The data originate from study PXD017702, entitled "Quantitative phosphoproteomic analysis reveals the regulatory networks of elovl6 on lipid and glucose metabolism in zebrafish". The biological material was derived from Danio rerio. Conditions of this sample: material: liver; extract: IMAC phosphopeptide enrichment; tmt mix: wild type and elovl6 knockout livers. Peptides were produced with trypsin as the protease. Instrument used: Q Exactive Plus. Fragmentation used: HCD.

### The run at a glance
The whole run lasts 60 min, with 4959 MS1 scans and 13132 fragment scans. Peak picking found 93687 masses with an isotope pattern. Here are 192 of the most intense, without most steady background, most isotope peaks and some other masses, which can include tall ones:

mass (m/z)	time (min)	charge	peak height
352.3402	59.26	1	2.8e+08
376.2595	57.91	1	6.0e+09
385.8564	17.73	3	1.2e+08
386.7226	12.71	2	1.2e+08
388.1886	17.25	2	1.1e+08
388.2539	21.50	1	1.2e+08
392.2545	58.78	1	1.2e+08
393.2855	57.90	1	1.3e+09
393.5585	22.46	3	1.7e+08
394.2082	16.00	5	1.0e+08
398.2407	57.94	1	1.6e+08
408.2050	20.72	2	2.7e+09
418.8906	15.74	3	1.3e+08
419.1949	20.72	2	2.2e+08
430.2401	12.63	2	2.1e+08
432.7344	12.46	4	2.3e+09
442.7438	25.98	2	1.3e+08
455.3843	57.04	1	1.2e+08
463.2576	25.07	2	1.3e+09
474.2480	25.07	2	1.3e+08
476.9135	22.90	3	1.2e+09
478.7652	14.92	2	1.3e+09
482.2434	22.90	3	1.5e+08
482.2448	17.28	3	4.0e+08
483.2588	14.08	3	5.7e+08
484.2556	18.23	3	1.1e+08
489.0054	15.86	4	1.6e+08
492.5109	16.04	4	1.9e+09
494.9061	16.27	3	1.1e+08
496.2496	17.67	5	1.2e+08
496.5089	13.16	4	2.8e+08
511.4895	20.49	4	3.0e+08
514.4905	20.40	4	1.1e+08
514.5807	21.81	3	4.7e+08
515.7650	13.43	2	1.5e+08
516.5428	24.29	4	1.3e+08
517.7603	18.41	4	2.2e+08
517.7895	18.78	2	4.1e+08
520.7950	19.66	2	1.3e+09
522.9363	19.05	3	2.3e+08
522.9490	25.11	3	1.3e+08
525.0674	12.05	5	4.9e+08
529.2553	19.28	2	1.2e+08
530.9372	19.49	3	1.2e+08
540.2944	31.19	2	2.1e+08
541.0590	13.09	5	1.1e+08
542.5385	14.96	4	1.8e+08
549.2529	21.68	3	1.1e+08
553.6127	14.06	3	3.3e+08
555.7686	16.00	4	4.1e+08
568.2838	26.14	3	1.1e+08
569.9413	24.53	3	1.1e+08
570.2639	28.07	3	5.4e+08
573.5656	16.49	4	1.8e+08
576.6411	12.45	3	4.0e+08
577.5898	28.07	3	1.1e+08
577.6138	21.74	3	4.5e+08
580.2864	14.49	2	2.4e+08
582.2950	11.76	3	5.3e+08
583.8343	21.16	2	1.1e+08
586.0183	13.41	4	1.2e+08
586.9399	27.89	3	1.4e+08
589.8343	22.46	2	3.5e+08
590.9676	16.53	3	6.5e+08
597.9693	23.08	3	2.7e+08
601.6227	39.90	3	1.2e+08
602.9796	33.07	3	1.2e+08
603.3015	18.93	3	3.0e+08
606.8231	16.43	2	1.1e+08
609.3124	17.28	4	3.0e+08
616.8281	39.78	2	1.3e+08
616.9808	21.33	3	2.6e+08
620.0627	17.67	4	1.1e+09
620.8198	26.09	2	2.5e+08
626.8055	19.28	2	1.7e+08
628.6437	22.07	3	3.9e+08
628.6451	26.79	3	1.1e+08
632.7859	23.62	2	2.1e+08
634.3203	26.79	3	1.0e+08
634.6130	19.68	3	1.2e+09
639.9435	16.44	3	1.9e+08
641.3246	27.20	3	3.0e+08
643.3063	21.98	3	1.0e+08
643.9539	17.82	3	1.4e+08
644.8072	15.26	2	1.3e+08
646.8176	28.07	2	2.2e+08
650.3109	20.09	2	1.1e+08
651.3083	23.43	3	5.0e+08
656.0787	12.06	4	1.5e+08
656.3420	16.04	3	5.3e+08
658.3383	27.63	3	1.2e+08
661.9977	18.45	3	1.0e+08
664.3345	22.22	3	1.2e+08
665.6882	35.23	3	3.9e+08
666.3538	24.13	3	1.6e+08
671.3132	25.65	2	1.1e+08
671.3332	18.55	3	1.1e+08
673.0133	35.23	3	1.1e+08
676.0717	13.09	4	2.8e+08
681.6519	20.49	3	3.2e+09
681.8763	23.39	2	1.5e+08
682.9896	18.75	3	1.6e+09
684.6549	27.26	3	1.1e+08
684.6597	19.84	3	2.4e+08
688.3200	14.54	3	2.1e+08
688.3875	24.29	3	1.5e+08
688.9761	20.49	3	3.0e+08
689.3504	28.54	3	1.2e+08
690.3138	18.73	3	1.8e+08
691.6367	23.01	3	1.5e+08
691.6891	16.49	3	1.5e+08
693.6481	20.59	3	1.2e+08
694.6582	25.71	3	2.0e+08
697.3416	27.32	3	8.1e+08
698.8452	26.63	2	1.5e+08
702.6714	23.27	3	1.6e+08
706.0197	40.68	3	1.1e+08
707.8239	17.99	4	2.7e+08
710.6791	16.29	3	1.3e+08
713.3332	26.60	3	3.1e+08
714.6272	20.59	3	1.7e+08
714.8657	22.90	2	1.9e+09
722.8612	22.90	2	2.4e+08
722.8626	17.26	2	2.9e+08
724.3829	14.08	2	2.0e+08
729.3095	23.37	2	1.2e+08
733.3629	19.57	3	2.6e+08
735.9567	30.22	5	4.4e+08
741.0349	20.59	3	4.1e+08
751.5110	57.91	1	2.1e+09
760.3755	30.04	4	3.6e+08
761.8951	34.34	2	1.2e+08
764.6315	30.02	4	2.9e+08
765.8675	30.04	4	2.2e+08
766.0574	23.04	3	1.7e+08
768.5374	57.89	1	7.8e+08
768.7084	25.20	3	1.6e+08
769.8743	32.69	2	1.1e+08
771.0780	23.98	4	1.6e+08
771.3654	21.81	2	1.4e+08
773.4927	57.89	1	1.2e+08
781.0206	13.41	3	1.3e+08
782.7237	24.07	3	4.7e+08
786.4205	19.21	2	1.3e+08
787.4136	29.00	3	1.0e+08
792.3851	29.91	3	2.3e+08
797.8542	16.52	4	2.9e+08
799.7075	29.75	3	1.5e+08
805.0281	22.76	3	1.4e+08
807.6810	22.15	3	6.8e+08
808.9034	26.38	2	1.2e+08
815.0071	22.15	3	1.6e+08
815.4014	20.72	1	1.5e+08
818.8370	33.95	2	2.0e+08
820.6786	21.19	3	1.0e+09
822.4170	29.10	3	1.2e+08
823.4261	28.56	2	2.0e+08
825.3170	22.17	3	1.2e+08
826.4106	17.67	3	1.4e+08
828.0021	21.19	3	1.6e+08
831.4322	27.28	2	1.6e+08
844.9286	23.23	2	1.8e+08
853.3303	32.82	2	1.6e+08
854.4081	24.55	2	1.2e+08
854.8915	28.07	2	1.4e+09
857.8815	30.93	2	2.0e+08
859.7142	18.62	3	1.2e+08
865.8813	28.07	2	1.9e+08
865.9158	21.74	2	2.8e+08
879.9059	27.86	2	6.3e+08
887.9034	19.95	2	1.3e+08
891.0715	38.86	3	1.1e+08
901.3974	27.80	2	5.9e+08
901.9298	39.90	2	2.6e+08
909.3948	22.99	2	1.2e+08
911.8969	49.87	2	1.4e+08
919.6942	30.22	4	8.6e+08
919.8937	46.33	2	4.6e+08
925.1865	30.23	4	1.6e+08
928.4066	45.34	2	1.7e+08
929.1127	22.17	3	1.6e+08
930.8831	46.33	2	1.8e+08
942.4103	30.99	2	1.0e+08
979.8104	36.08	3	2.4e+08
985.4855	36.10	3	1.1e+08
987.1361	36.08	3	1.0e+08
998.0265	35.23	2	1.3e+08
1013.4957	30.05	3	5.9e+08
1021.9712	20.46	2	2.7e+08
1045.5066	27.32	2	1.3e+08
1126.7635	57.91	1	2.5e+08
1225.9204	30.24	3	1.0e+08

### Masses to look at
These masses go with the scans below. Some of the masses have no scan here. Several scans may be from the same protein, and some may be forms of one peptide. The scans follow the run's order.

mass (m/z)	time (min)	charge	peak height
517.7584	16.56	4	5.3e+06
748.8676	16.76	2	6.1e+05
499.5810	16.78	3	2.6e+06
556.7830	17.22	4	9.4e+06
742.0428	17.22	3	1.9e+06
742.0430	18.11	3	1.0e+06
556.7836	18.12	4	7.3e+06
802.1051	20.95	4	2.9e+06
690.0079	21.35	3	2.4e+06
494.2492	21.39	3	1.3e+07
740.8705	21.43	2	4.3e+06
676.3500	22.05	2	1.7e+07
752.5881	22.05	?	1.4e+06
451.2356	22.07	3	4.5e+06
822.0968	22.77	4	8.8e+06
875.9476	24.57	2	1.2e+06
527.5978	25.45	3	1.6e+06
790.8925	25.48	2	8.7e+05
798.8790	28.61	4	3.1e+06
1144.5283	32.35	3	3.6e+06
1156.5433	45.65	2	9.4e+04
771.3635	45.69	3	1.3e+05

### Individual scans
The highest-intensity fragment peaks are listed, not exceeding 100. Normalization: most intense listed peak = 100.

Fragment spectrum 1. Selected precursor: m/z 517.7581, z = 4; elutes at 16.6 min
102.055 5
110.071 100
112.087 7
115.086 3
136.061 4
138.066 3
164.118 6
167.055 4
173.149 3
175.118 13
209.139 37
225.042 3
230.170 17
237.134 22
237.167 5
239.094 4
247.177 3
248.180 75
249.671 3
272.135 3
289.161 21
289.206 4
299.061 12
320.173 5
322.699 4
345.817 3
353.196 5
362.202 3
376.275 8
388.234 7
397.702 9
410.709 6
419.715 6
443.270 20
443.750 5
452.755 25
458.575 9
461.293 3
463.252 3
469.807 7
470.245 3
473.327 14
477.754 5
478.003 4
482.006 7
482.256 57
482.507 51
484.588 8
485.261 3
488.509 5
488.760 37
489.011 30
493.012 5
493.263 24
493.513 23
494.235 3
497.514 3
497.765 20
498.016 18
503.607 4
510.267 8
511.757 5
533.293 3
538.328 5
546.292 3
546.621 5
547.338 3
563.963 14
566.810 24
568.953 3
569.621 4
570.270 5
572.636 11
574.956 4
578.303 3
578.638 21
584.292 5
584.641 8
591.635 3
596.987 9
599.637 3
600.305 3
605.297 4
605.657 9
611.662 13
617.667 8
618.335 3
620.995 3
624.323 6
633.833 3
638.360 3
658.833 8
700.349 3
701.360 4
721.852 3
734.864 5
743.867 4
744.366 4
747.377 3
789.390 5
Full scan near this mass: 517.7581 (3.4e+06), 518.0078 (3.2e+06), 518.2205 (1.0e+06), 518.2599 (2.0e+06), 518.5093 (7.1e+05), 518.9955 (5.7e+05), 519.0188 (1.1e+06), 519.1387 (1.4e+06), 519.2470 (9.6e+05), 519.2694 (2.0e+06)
Candidates, best first:
1. (tmt)-HVSTS(ph)DIDEK(tmt)ENR [60%]
2. (tmt)-HVS(ph)TSDIDEK(tmt)ENR [30%]
3. (tmt)-HVST(ph)SDIDEK(tmt)ENR [5%]
Peak annotations for the first candidate:
175.118,y1
289.161,y2
388.234,y4^2+
452.755,y5^2+
510.267,y6^2+
566.810,y7^2+
624.323,y8^2+
272.135,y2-NH3
443.750,y5-H2O^2+
658.833,y9-H3PO4^2+
362.202,b5-H3PO4^2+
419.715,b6-H3PO4^2+
493.263,p-H3PO4^4+
102.055,imm(E)
110.071,imm(H)
112.087,imm(R-NH3)
230.170,tag ion
493.513,p-H3PO4^4+ M+1

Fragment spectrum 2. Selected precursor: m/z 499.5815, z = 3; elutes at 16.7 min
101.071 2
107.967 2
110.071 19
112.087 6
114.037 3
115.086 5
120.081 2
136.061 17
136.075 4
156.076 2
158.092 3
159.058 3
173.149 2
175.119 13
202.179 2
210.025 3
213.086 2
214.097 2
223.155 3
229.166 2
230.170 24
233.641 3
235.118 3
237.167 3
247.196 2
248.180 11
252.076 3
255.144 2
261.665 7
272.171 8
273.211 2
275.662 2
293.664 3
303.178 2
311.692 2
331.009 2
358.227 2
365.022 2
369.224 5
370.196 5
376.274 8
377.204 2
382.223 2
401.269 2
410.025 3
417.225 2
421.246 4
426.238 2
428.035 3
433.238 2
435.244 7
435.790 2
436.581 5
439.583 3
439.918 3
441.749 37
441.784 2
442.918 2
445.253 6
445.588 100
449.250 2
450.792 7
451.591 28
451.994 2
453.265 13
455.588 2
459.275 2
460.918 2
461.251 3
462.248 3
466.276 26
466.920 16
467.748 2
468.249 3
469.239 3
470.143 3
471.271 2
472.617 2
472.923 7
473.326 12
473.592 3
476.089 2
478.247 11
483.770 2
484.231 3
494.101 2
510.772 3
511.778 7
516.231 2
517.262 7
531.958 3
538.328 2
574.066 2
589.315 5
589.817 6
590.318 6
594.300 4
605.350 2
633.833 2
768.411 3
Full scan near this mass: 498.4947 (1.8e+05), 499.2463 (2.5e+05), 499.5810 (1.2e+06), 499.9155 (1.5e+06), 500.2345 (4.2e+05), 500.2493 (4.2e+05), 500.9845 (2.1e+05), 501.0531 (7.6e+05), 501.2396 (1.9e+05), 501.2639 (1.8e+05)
Candidates, best first:
1. (tmt)-M(ox)AS(ph)PYRPPPR [99%]
Peak annotations:
175.119,y1
272.171,y2
369.224,y3
466.276,y4
233.641,y4^2+
311.692,y5^2+
441.749,y7^2+
377.204,b1
516.231,b6^2+
158.092,y1-NH3
255.144,y2-NH3
449.250,y4-NH3
605.350,y5-NH3
303.178,y5-NH3^2+
768.411,y6-NH3
433.238,y7-NH3^2+
511.778,y9-H3PO4^2+
517.262,b3-H3PO4
466.920,p-H3PO4^3+
478.247,p-CH4SO^3+
417.225,internal PYR
112.087,imm(R-NH3)
136.075,imm(Y)
230.170,tag ion

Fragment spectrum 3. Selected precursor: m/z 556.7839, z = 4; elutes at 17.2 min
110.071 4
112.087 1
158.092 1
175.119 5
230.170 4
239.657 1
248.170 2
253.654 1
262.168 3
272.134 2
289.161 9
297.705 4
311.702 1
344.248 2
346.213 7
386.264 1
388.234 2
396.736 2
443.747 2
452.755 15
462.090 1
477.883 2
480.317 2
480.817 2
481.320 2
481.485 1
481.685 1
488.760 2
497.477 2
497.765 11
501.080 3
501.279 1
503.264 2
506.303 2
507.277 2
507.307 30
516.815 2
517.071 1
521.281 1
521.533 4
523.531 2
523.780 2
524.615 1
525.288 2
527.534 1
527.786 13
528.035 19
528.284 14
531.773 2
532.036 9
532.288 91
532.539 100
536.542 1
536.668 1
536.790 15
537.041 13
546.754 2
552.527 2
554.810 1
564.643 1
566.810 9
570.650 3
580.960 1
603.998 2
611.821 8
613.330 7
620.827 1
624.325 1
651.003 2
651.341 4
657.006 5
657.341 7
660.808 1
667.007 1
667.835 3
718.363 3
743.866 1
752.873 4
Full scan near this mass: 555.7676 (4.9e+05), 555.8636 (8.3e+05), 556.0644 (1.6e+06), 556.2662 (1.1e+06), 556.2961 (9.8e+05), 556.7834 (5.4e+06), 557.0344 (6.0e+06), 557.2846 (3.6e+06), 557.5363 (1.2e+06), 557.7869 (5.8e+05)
Candidates, best first:
1. (tmt)-RHVS(ph)TSDIDEK(tmt)ENR [98%]
Peak annotations:
175.119,y1
289.161,y2
388.234,y4^2+
452.755,y5^2+
566.810,y7^2+
624.325,y8^2+
667.835,y9^2+
718.363,y10^2+
262.168,b2^2+
311.702,b3^2+
546.754,b7^2+
660.808,b9^2+
158.092,y1-NH3
272.134,y2-NH3
443.747,y5-H2O^2+
752.873,y11-H3PO4^2+
506.303,b2-NH3
253.654,b2-NH3^2+
346.213,b4-H3PO4^2+
396.736,b5-H3PO4^2+
497.765,b7-H3PO4^2+
611.821,b9-H3PO4^2+
532.288,p-H3PO4^4+
552.527,p-NH3^4+
110.071,imm(H)
112.087,imm(R-NH3)
230.170,tag ion
532.539,p-H3PO4^4+ M+1

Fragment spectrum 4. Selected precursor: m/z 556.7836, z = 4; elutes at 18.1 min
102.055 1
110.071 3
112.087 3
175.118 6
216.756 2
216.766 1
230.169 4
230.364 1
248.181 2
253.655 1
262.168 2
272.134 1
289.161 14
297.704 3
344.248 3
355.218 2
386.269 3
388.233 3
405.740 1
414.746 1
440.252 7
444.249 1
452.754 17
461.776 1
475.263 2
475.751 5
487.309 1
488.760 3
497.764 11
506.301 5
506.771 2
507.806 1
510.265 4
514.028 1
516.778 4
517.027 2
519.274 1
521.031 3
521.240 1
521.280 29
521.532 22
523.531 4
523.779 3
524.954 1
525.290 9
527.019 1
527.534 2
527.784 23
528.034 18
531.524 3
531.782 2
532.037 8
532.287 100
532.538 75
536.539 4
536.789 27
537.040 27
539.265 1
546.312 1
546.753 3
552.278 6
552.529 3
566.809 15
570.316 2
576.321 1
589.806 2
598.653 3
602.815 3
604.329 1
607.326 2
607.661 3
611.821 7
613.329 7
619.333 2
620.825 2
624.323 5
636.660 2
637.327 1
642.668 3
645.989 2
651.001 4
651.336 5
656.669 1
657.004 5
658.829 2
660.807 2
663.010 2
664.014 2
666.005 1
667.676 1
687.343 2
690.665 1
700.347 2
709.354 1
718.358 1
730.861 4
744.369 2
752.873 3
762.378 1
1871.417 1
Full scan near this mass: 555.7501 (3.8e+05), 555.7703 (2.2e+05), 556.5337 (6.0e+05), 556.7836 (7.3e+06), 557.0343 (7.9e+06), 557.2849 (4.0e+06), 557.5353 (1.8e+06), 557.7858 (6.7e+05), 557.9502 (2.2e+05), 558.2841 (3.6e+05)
The same precursor as scan 3. A modification may sit on another residue here, which would move the fragments between the two sites. Shared peaks include scan 3's b7^2+, b9^2+, y1, y2, y4^2+, y5^2+, y7^2+ and y8^2+.
Candidates, best first:
1. (tmt)-RHVSTS(ph)DIDEK(tmt)ENR [98%]
Peak annotations:
175.118,y1
289.161,y2
388.233,y4^2+
452.754,y5^2+
510.265,y6^2+
566.809,y7^2+
624.323,y8^2+
386.269,b1
262.168,b2^2+
355.218,b4^2+
405.740,b5^2+
546.753,b7^2+
660.807,b9^2+
645.989,b12^3+
272.134,y2-NH3
658.829,y9-H3PO4^2+
709.354,y10-H3PO4^2+
752.873,y11-H3PO4^2+
506.301,b2-NH3
253.655,b2-NH3^2+
440.252,b6-H3PO4^2+
497.764,b7-H3PO4^2+
611.821,b9-H3PO4^2+
532.287,p-H3PO4^4+
552.278,p-H2O^4+
552.529,p-NH3^4+
102.055,imm(E)
110.071,imm(H)
112.087,imm(R-NH3)
230.169,tag ion
532.538,p-H3PO4^4+ M+1

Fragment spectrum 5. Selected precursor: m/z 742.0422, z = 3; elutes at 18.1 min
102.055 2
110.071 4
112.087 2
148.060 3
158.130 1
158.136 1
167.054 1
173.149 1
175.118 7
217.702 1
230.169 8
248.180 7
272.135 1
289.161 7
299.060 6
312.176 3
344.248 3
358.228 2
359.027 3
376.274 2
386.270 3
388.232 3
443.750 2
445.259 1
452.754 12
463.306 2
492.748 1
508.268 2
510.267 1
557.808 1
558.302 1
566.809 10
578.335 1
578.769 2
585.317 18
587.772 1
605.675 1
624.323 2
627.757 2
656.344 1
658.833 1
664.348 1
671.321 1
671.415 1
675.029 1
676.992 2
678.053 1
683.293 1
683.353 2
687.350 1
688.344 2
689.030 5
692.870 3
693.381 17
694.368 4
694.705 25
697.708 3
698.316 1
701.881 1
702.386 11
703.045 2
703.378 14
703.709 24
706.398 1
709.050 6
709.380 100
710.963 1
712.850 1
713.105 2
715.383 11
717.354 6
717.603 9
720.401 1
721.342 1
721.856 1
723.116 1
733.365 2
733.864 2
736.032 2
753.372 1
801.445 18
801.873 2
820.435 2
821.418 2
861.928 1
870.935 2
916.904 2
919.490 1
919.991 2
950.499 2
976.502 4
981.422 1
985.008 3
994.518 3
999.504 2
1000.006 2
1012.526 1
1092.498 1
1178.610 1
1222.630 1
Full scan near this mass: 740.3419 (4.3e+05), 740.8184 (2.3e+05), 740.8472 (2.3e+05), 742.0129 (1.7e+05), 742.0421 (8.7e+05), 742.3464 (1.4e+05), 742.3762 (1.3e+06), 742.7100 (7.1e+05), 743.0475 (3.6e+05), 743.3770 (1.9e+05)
The same neutral mass as scan 4, in a different charge state and at about the same time. Recurring here: scan 4's b1, y1, y2, y4^2+, y5^2+, y6^2+, y7^2+ and y8^2+.
Candidates, best first:
1. (tmt)-RHVSTS(ph)DIDEK(tmt)ENR [80%]
2. (tmt)-RHVS(ph)TSDIDEK(tmt)ENR [15%]
3. (tmt)-RHVST(ph)SDIDEK(tmt)ENR [5%]
Peak annotations for the first candidate:
175.118,y1
289.161,y2
388.232,y4^2+
452.754,y5^2+
510.267,y6^2+
566.809,y7^2+
624.323,y8^2+
386.270,b1
1092.498,b7
272.135,y2-NH3
443.750,y5-H2O^2+
557.808,y7-H2O^2+
658.833,y9-H3PO4^2+
870.935,y13-H3PO4^2+
994.518,b7-H3PO4
1222.630,b9-H3PO4
919.490,b12-H3PO4^2+
976.502,b13-H3PO4^2+
709.380,p-H3PO4^3+
736.032,p-H2O^3+
102.055,imm(E)
110.071,imm(H)
112.087,imm(R-NH3)
230.169,tag ion
919.991,b12-H3PO4^2+ M+1

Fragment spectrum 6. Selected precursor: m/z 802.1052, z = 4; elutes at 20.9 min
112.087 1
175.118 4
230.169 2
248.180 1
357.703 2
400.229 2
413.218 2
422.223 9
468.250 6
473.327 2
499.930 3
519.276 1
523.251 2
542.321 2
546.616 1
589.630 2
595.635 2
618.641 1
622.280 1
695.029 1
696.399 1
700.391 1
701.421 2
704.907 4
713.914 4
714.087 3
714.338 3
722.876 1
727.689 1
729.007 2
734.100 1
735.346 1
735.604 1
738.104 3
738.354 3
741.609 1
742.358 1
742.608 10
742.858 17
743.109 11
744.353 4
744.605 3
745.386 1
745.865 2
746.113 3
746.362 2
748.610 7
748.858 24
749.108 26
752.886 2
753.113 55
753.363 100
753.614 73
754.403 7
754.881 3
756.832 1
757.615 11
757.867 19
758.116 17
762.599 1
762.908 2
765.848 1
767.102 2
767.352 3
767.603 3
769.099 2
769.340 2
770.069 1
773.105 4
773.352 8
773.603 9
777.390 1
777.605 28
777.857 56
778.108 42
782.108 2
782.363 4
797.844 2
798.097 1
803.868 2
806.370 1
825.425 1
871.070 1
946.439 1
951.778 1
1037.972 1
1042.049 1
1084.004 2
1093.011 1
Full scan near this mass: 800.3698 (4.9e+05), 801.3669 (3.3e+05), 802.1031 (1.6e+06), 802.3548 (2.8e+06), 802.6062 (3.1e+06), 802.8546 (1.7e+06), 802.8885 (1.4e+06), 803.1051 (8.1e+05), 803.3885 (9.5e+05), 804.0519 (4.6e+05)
Candidates, best first:
1. (tmt)-MASPYRPPPRDAS(ph)ES(ph)ESDESARPQR [35%]
2. (tmt)-MASPYRPPPRDAS(ph)ESESDES(ph)ARPQR [10%]
3. (tmt)-MASPYRPPPRDAS(ph)ESES(ph)DESARPQR [10%]
4. (tmt)-MASPY(ph)RPPPRDASES(ph)ESDESARPQR [10%]
5. anything else [35%]
Peak annotations for the first candidate:
175.118,y1
400.229,y3
357.703,y6^2+
422.223,y7^2+
523.251,y9^2+
519.276,b3
468.250,b6^2+
499.930,b11^3+
825.425,y7-H2O
413.218,y7-H2O^2+
777.605,p-H3PO4^4+
797.844,p-NH3^4+
112.087,imm(R-NH3)
230.169,tag ion
777.857,p-H3PO4^4+ M+1
778.108,p-H3PO4^4+ M+2
798.097,p-NH3^4+ M+1

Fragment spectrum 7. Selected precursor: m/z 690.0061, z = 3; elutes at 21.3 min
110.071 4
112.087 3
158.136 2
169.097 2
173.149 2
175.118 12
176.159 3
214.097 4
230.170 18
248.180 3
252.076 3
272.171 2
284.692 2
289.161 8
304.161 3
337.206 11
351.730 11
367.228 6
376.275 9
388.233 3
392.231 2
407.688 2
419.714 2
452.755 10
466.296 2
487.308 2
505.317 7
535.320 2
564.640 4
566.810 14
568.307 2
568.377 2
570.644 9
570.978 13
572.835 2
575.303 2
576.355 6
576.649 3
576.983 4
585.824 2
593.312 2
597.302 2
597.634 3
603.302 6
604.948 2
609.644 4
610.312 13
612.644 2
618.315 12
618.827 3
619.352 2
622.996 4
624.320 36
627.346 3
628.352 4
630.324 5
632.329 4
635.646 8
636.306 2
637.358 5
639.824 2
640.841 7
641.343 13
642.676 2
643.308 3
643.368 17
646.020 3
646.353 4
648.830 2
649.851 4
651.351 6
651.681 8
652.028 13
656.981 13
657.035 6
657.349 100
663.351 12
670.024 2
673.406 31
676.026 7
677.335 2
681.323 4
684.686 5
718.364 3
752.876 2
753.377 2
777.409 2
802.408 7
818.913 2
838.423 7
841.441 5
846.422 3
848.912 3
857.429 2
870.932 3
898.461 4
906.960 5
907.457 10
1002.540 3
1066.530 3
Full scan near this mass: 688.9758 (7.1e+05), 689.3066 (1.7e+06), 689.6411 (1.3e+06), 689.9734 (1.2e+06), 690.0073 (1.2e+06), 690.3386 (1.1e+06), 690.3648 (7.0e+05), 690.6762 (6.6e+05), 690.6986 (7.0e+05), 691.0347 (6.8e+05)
Relative to scan 4, this peptide measures about 156.11 Da lighter. Recurring here: scan 4's y1, y2, y4^2+, y5^2+, y7^2+ and y8^2+.
Candidates, best first:
1. (tmt)-HVS(ph)TSDIDEK(tmt)ENR [85%]
2. (tmt)-HVSTS(ph)DIDEK(tmt)ENR [10%]
Peak annotations for the first candidate:
175.118,y1
289.161,y2
388.233,y4^2+
452.755,y5^2+
566.810,y7^2+
624.320,y8^2+
718.364,y10^2+
367.228,b1
466.296,b2
752.876,y11-H3PO4^2+
802.408,y12-H3PO4^2+
535.320,b3-H3PO4
838.423,b6-H3PO4
419.714,b6-H3PO4^2+
1066.530,b8-H3PO4
841.441,b11-H3PO4^2+
898.461,b12-H3PO4^2+
657.349,p-H3PO4^3+
110.071,imm(H)
112.087,imm(R-NH3)
230.170,tag ion
753.377,y11-H3PO4^2+ M+1

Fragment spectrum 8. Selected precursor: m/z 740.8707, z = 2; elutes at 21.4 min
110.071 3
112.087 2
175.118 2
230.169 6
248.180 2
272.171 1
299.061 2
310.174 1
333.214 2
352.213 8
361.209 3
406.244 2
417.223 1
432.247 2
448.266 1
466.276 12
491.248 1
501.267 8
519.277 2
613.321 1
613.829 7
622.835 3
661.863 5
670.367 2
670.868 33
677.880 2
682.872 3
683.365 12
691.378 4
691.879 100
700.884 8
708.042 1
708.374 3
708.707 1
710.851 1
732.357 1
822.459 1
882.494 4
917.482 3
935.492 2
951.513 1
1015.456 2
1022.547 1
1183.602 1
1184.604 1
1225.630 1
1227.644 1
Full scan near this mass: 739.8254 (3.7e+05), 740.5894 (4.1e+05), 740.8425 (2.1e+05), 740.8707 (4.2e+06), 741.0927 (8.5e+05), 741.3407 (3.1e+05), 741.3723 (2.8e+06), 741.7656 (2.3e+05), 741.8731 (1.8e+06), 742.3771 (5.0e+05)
Against scan 2, this peptide measures about 16.00 Da lighter. Shared peaks include scan 2's y1, y2 and y4. Moved by the same mass: scan 2's b1 to 361.209.
Candidates, best first:
1. (tmt)-MAS(ph)PYRPPPR [99%]
Peak annotations:
175.118,y1
272.171,y2
466.276,y4
882.494,y7
361.209,b1
432.247,b2
1015.456,b6
448.266,y4-H2O
951.513,y8-H3PO4
1022.547,y9-H3PO4
501.267,b3-H3PO4
917.482,b6-H3PO4
333.214,a1
691.879,p-H3PO4^2+
732.357,p-NH3^2+
417.223,internal PYR
112.087,imm(R-NH3)
230.169,tag ion

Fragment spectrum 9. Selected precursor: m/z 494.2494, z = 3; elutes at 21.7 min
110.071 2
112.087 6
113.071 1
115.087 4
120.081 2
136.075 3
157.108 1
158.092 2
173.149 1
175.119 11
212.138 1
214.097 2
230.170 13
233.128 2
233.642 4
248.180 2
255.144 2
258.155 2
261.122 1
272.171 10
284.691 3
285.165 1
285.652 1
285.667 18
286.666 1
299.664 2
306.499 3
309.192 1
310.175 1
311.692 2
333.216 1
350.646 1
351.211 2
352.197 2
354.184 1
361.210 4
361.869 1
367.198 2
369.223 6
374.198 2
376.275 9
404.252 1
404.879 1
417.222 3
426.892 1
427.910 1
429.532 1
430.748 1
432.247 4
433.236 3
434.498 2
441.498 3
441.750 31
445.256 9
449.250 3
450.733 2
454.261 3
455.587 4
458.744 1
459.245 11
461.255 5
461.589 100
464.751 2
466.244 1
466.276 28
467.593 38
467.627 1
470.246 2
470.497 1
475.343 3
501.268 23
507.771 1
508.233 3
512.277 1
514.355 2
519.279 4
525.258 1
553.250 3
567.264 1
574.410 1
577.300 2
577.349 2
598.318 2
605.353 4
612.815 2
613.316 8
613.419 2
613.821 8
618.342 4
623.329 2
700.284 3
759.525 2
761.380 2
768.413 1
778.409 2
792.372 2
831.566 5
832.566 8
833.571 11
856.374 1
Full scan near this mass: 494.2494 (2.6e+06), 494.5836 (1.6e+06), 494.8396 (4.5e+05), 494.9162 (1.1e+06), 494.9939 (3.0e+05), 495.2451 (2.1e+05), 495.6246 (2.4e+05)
Same neutral mass as scan 8, at another charge and at about the same time. The peaks in common include scan 8's b1, b2, y1, y2 and y4.
Candidates, best first:
1. (tmt)-MAS(ph)PYRPPPR [99%]
Peak annotations:
175.119,y1
272.171,y2
369.223,y3
466.276,y4
233.642,y4^2+
311.692,y5^2+
441.750,y7^2+
361.210,b1
432.247,b2
508.233,b6^2+
157.108,y1-H2O
158.092,y1-NH3
255.144,y2-NH3
351.211,y3-H2O
352.197,y3-NH3
449.250,y4-NH3
605.353,y5-NH3
768.413,y6-NH3
433.236,y7-NH3^2+
501.268,b3-H3PO4
598.318,b4-H3PO4
761.380,b5-H3PO4
459.245,b6-H3PO4^2+
507.771,b7-H3PO4^2+
333.216,a1
404.252,a2
461.589,p-H3PO4^3+
233.128,internal PY-CO
261.122,internal PY
417.222,internal PYR
112.087,imm(R-NH3)
136.075,imm(Y)
230.170,tag ion

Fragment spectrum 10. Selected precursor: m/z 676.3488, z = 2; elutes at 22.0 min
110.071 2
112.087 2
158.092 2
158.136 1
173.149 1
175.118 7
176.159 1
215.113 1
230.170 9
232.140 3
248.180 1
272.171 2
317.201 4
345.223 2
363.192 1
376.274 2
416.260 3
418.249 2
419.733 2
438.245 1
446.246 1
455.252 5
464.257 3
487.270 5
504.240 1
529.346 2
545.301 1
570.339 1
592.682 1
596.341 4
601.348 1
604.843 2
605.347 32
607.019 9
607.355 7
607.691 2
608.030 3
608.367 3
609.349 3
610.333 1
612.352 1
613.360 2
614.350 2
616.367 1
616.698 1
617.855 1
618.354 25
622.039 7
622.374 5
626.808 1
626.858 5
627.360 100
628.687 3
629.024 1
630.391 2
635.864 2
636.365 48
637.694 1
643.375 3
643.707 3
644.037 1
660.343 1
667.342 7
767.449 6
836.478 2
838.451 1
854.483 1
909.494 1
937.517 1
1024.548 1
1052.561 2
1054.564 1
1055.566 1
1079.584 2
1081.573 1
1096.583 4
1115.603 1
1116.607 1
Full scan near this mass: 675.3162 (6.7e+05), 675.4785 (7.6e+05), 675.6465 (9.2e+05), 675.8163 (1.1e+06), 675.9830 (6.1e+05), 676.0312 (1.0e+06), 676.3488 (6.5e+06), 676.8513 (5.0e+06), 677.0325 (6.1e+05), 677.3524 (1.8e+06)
Candidates, best first:
1. (tmt)-STS(ph)HTLALGR [90%]
2. (tmt)-ST(ph)SHTLALGR [10%]
Peak annotations for the first candidate:
175.118,y1
232.140,y2
345.223,y3
416.260,y4
529.346,y5
630.391,y6
767.449,y7
317.201,b1
418.249,b2
504.240,b7^2+
158.092,y1-NH3
215.113,y2-NH3
613.360,y6-NH3
836.478,y8-H3PO4
937.517,y9-H3PO4
487.270,b3-H3PO4
363.192,b5-H3PO4^2+
419.733,b6-H3PO4^2+
909.494,b7-H3PO4
455.252,b7-H3PO4^2+
627.360,p-H3PO4^2+
667.342,p-H2O^2+
110.071,imm(H)
112.087,imm(R-NH3)
230.170,tag ion

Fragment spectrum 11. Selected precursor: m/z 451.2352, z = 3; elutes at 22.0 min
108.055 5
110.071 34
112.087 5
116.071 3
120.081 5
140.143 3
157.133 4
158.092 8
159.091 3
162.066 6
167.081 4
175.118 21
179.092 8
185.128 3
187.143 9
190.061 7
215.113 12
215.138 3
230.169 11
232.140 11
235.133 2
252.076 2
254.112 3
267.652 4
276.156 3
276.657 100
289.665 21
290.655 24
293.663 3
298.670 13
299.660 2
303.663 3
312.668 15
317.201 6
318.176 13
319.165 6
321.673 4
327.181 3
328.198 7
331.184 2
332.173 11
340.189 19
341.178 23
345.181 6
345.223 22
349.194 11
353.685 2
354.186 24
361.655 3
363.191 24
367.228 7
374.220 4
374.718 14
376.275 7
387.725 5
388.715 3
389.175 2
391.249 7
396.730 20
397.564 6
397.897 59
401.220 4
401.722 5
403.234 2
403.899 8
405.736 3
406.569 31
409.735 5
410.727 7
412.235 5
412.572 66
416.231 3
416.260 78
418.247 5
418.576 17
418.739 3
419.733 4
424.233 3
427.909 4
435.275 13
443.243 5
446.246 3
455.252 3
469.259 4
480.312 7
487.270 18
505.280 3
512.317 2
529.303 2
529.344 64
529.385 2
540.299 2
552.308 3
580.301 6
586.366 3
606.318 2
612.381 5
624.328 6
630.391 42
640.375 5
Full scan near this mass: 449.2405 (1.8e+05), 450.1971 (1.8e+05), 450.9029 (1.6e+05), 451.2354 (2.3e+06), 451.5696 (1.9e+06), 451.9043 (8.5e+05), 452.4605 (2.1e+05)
The same neutral mass as scan 10, at another charge and at about the same time. The peaks in common include that scan's b1, b2, y1, y2, y3, y4, y5 and y6.
Candidates, best first:
1. (tmt)-STS(ph)HTLALGR [98%]
Peak annotations:
175.118,y1
232.140,y2
345.223,y3
416.260,y4
529.344,y5
630.391,y6
317.201,b1
418.247,b2
361.655,b4^2+
158.092,y1-NH3
215.113,y2-NH3
328.198,y3-NH3
512.317,y5-NH3
612.381,y6-H2O
418.739,y8-H3PO4^2+
469.259,y9-H3PO4^2+
487.270,b3-H3PO4
624.328,b4-H3PO4
312.668,b4-H3PO4^2+
363.191,b5-H3PO4^2+
419.733,b6-H3PO4^2+
455.252,b7-H3PO4^2+
540.299,b9-H3PO4^2+
418.576,p-H3PO4^3+
110.071,imm(H)
112.087,imm(R-NH3)
230.169,tag ion

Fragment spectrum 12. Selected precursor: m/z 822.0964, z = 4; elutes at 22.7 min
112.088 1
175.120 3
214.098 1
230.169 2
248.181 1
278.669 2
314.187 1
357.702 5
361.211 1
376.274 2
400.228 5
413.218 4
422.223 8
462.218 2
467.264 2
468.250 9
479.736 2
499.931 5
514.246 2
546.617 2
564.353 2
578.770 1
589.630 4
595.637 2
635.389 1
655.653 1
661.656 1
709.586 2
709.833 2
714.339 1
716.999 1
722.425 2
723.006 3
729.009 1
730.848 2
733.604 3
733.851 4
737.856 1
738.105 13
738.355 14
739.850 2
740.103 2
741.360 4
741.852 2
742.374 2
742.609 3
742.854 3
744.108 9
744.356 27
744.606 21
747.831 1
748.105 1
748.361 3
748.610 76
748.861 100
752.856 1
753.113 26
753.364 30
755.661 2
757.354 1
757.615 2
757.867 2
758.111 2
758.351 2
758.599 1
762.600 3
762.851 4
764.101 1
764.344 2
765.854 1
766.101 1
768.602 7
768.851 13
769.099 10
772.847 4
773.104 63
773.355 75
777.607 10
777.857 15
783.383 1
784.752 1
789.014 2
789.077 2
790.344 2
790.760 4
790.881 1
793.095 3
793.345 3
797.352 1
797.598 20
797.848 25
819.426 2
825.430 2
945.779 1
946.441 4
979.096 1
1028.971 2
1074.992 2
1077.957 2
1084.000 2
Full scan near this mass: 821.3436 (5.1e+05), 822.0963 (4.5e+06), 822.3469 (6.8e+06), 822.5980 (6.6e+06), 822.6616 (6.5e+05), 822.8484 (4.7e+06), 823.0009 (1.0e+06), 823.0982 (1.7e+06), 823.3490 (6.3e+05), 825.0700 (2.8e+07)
Candidates, best first:
1. (tmt)-MASPYRPPPRDAS(ph)ES(ph)ES(ph)DESARPQR [35%]
2. (tmt)-MAS(ph)PYRPPPRDASES(ph)ES(ph)DESARPQR [20%]
3. (tmt)-MAS(ph)PYRPPPRDAS(ph)ESES(ph)DESARPQR [10%]
4. (tmt)-MAS(ph)PY(ph)RPPPRDASESES(ph)DESARPQR [5%]
5. anything else [30%]
Peak annotations for the first candidate:
175.120,y1
400.228,y3
278.669,y4^2+
314.187,y5^2+
357.702,y6^2+
422.223,y7^2+
479.736,y8^2+
361.211,b1
468.250,b6^2+
499.931,b11^3+
825.430,y7-H2O
413.218,y7-H2O^2+
514.246,y9-H3PO4^2+
578.770,y10-H3PO4^2+
819.426,b13-H3PO4^2+
797.598,p-H3PO4^4+
112.088,imm(R-NH3)
230.169,tag ion
797.848,p-H3PO4^4+ M+1

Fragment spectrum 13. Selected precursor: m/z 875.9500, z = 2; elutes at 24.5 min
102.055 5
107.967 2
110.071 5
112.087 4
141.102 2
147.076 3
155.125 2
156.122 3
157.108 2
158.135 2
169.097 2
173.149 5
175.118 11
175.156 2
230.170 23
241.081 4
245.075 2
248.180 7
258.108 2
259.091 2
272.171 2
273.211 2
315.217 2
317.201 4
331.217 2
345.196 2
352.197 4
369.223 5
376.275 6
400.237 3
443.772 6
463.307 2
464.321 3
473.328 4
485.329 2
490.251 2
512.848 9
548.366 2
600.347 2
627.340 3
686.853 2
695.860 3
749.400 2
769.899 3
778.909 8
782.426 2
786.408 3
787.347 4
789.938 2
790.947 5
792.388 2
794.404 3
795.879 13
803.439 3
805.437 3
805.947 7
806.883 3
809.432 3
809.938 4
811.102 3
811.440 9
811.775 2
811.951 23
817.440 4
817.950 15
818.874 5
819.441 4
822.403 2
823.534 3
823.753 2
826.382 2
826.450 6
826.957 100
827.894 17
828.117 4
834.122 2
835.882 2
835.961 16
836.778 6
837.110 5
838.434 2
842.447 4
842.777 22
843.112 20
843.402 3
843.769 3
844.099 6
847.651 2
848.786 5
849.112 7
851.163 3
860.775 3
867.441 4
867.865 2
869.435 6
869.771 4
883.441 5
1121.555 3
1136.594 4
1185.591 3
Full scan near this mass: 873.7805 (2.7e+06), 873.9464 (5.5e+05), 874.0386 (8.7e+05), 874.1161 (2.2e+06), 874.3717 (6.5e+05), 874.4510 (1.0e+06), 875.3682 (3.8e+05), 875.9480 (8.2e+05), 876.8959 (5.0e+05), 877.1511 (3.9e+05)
Candidates, best first:
1. (tmt)-ST(ph)LTRPAQSMPPR [45%]
2. (tmt)-S(ph)TLTRPAQSMPPR [10%]
3. (tmt)-STLT(ph)RPAQSMPPR [5%]
4. anything else [40%]
Peak annotations for the first candidate:
175.118,y1
272.171,y2
369.223,y3
883.441,y8
627.340,y11^2+
317.201,b1
157.108,y1-H2O
352.197,y3-NH3
400.237,b2-H3PO4
826.957,p-H3PO4^2+
112.087,imm(R-NH3)
230.170,tag ion

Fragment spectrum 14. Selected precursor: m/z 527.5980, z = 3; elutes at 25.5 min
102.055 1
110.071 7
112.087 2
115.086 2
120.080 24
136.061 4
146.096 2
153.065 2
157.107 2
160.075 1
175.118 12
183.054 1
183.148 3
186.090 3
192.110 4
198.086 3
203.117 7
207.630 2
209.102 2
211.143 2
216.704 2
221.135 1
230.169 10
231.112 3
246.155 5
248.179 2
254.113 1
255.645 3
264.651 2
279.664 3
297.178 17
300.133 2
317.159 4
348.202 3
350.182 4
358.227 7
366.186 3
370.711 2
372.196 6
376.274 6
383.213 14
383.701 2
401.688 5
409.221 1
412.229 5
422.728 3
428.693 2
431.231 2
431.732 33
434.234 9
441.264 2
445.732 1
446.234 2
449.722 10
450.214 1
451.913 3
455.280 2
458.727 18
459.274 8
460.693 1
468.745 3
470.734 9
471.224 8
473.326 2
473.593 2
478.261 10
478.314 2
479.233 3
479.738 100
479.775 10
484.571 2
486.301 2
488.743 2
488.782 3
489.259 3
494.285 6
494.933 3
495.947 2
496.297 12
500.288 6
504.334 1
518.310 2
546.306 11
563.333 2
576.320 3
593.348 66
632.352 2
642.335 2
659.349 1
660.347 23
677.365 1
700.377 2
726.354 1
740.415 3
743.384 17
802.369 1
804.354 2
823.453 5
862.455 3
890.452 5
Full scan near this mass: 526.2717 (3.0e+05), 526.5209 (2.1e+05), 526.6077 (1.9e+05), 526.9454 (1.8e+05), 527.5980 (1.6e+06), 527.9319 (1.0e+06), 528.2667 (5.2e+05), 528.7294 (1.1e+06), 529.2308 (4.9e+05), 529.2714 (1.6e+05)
Candidates, best first:
1. (tmt)-QTSNT(ph)FPLHAR [99%]
Peak annotations:
175.118,y1
246.155,y2
383.213,y3
192.110,y3^2+
496.297,y4
593.348,y5
297.178,y5^2+
740.415,y6
370.711,y6^2+
358.227,b1
459.274,b2
546.306,b3
660.347,b4
157.107,y1-H2O
366.186,y3-NH3
576.320,y5-NH3
823.453,y7-H3PO4
412.229,y7-H3PO4^2+
441.264,b2-H2O
642.335,b4-H2O
743.384,b5-H3PO4
890.452,b6-H3PO4
518.310,a3
632.352,a4
494.933,p-H3PO4^3+
183.148,internal PL-CO
209.102,internal HA
211.143,internal PL
348.202,internal PLH
110.071,imm(H)
112.087,imm(R-NH3)
120.080,imm(F)
230.169,tag ion

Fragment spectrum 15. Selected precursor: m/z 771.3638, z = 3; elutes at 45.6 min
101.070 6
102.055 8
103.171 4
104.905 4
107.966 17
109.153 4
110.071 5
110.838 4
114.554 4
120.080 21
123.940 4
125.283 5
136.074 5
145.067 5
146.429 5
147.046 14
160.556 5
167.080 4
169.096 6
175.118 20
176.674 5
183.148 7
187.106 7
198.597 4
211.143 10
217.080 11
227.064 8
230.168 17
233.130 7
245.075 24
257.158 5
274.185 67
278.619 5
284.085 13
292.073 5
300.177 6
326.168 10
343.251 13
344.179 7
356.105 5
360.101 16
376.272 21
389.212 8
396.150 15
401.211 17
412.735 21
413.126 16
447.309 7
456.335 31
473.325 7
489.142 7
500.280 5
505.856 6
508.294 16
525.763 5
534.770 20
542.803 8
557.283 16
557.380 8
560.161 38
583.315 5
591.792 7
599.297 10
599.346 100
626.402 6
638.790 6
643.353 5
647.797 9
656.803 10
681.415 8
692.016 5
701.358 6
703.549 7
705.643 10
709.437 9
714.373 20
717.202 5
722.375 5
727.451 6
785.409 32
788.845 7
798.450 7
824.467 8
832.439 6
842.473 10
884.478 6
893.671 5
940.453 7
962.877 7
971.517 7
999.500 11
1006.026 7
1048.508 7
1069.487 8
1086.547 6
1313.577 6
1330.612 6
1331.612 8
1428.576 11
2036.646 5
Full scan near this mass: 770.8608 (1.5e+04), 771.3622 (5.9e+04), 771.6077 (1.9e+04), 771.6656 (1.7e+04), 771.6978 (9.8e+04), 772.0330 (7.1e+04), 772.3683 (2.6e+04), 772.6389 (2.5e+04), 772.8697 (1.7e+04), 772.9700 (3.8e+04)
Candidates, best first:
1. (tmt)-LLTS(ph)TDEDEDVADPIDVR [80%]
2. (tmt)-LLTST(ph)DEDEDVADPIDVR [20%]
Peak annotations for the first candidate:
175.118,y1
274.185,y2
389.212,y3
599.346,y5
300.177,y5^2+
714.373,y6
785.409,y7
884.478,y8
999.500,y9
343.251,b1
456.335,b2
557.380,b3
940.453,b6
1069.487,b7
1313.577,b9
1428.576,b10
257.158,y2-NH3
626.402,b4-H3PO4
727.451,b5-H3PO4
842.473,b6-H3PO4
971.517,b7-H3PO4
1086.547,b8-H3PO4
1330.612,b10-H3PO4
326.168,internal DPI
360.101,internal DED
489.142,internal DEDE
102.055,imm(E)
230.168,tag ion
1331.612,b10-H3PO4 M+1

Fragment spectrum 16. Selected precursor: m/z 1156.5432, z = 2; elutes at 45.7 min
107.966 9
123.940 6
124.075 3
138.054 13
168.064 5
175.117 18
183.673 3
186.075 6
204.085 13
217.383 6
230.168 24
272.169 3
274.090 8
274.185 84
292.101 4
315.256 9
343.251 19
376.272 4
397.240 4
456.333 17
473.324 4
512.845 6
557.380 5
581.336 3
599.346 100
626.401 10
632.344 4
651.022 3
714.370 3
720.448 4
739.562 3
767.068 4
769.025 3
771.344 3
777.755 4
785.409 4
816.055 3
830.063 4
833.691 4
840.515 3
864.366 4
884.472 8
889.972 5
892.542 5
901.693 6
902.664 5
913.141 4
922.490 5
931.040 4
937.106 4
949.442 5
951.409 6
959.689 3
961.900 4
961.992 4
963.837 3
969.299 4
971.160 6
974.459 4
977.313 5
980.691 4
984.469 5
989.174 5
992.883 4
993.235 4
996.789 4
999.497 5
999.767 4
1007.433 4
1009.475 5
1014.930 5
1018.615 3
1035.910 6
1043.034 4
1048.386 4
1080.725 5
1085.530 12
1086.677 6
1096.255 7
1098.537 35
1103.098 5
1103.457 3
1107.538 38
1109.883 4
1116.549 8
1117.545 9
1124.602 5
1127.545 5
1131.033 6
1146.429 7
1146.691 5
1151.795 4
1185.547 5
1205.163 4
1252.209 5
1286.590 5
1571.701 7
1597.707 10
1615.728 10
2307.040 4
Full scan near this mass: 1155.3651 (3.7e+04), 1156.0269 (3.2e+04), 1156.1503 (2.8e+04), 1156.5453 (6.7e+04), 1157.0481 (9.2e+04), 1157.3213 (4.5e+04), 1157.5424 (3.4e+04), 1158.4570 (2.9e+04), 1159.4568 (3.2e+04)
Candidates, best first:
1. (tmt)-LLTS(ph)TDEDEDVADPIDVR [65%]
2. (tmt)-LLTST(ph)DEDEDVADPIDVR [30%]
Peak annotations for the first candidate:
175.117,y1
274.185,y2
599.346,y5
714.370,y6
785.409,y7
884.472,y8
999.497,y9
343.251,b1
456.333,b2
557.380,b3
581.336,y5-H2O
626.401,b4-H3PO4
1615.728,b13-H3PO4
315.256,a1
1107.538,p-H3PO4^2+
230.168,tag ion

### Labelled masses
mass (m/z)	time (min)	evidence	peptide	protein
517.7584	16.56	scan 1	(tmt)-HVSTS(ph)DIDEK(tmt)ENR (site uncertain)	ppp1r12a
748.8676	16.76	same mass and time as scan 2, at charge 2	(tmt)-M(ox)AS(ph)PYRPPPR	tjp3
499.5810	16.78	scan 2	(tmt)-M(ox)AS(ph)PYRPPPR	tjp3
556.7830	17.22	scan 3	(tmt)-RHVS(ph)TSDIDEK(tmt)ENR	ppp1r12a
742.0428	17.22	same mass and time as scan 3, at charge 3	(tmt)-RHVS(ph)TSDIDEK(tmt)ENR	ppp1r12a
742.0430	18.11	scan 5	(tmt)-RHVSTS(ph)DIDEK(tmt)ENR (site uncertain)	ppp1r12a
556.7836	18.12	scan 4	(tmt)-RHVSTS(ph)DIDEK(tmt)ENR	ppp1r12a
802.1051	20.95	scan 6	(tmt)-MASPYRPPPRDAS(ph)ES(ph)ESDESARPQR (only a guess)	tjp3, if the peptide is right
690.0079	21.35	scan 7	(tmt)-HVS(ph)TSDIDEK(tmt)ENR (site uncertain)	ppp1r12a
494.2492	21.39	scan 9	(tmt)-MAS(ph)PYRPPPR	tjp3
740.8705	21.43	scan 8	(tmt)-MAS(ph)PYRPPPR	tjp3
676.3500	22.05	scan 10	(tmt)-STS(ph)HTLALGR (site uncertain)	ppp1r12a
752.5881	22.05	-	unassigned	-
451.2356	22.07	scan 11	(tmt)-STS(ph)HTLALGR	ppp1r12a
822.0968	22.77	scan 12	(tmt)-MASPYRPPPRDAS(ph)ES(ph)ES(ph)DESARPQR (only a guess)	tjp3, if the peptide is right
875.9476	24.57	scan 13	(tmt)-ST(ph)LTRPAQSMPPR (only a guess)	tjp3, if the peptide is right
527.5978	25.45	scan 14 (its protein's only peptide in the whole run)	(tmt)-QTSNT(ph)FPLHAR	lcp2a (rests on one peptide)
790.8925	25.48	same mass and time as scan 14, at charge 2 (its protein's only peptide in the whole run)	(tmt)-QTSNT(ph)FPLHAR	lcp2a (rests on one peptide)
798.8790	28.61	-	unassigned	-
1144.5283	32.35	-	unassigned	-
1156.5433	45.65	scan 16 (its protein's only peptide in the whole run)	(tmt)-LLTS(ph)TDEDEDVADPIDVR (site uncertain)	ciao2b (rests on one peptide)
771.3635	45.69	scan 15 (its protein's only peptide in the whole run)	(tmt)-LLTS(ph)TDEDEDVADPIDVR (site uncertain)	ciao2b (rests on one peptide)

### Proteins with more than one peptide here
- Scans 1, 3, 4, 5, 7, 10 and 11: 3 peptides of Protein phosphatase 1 regulatory subunit 12A (ppp1r12a, Q6DRG7). These scans cover residues 508-521 and 560-569 of its 1049 residues.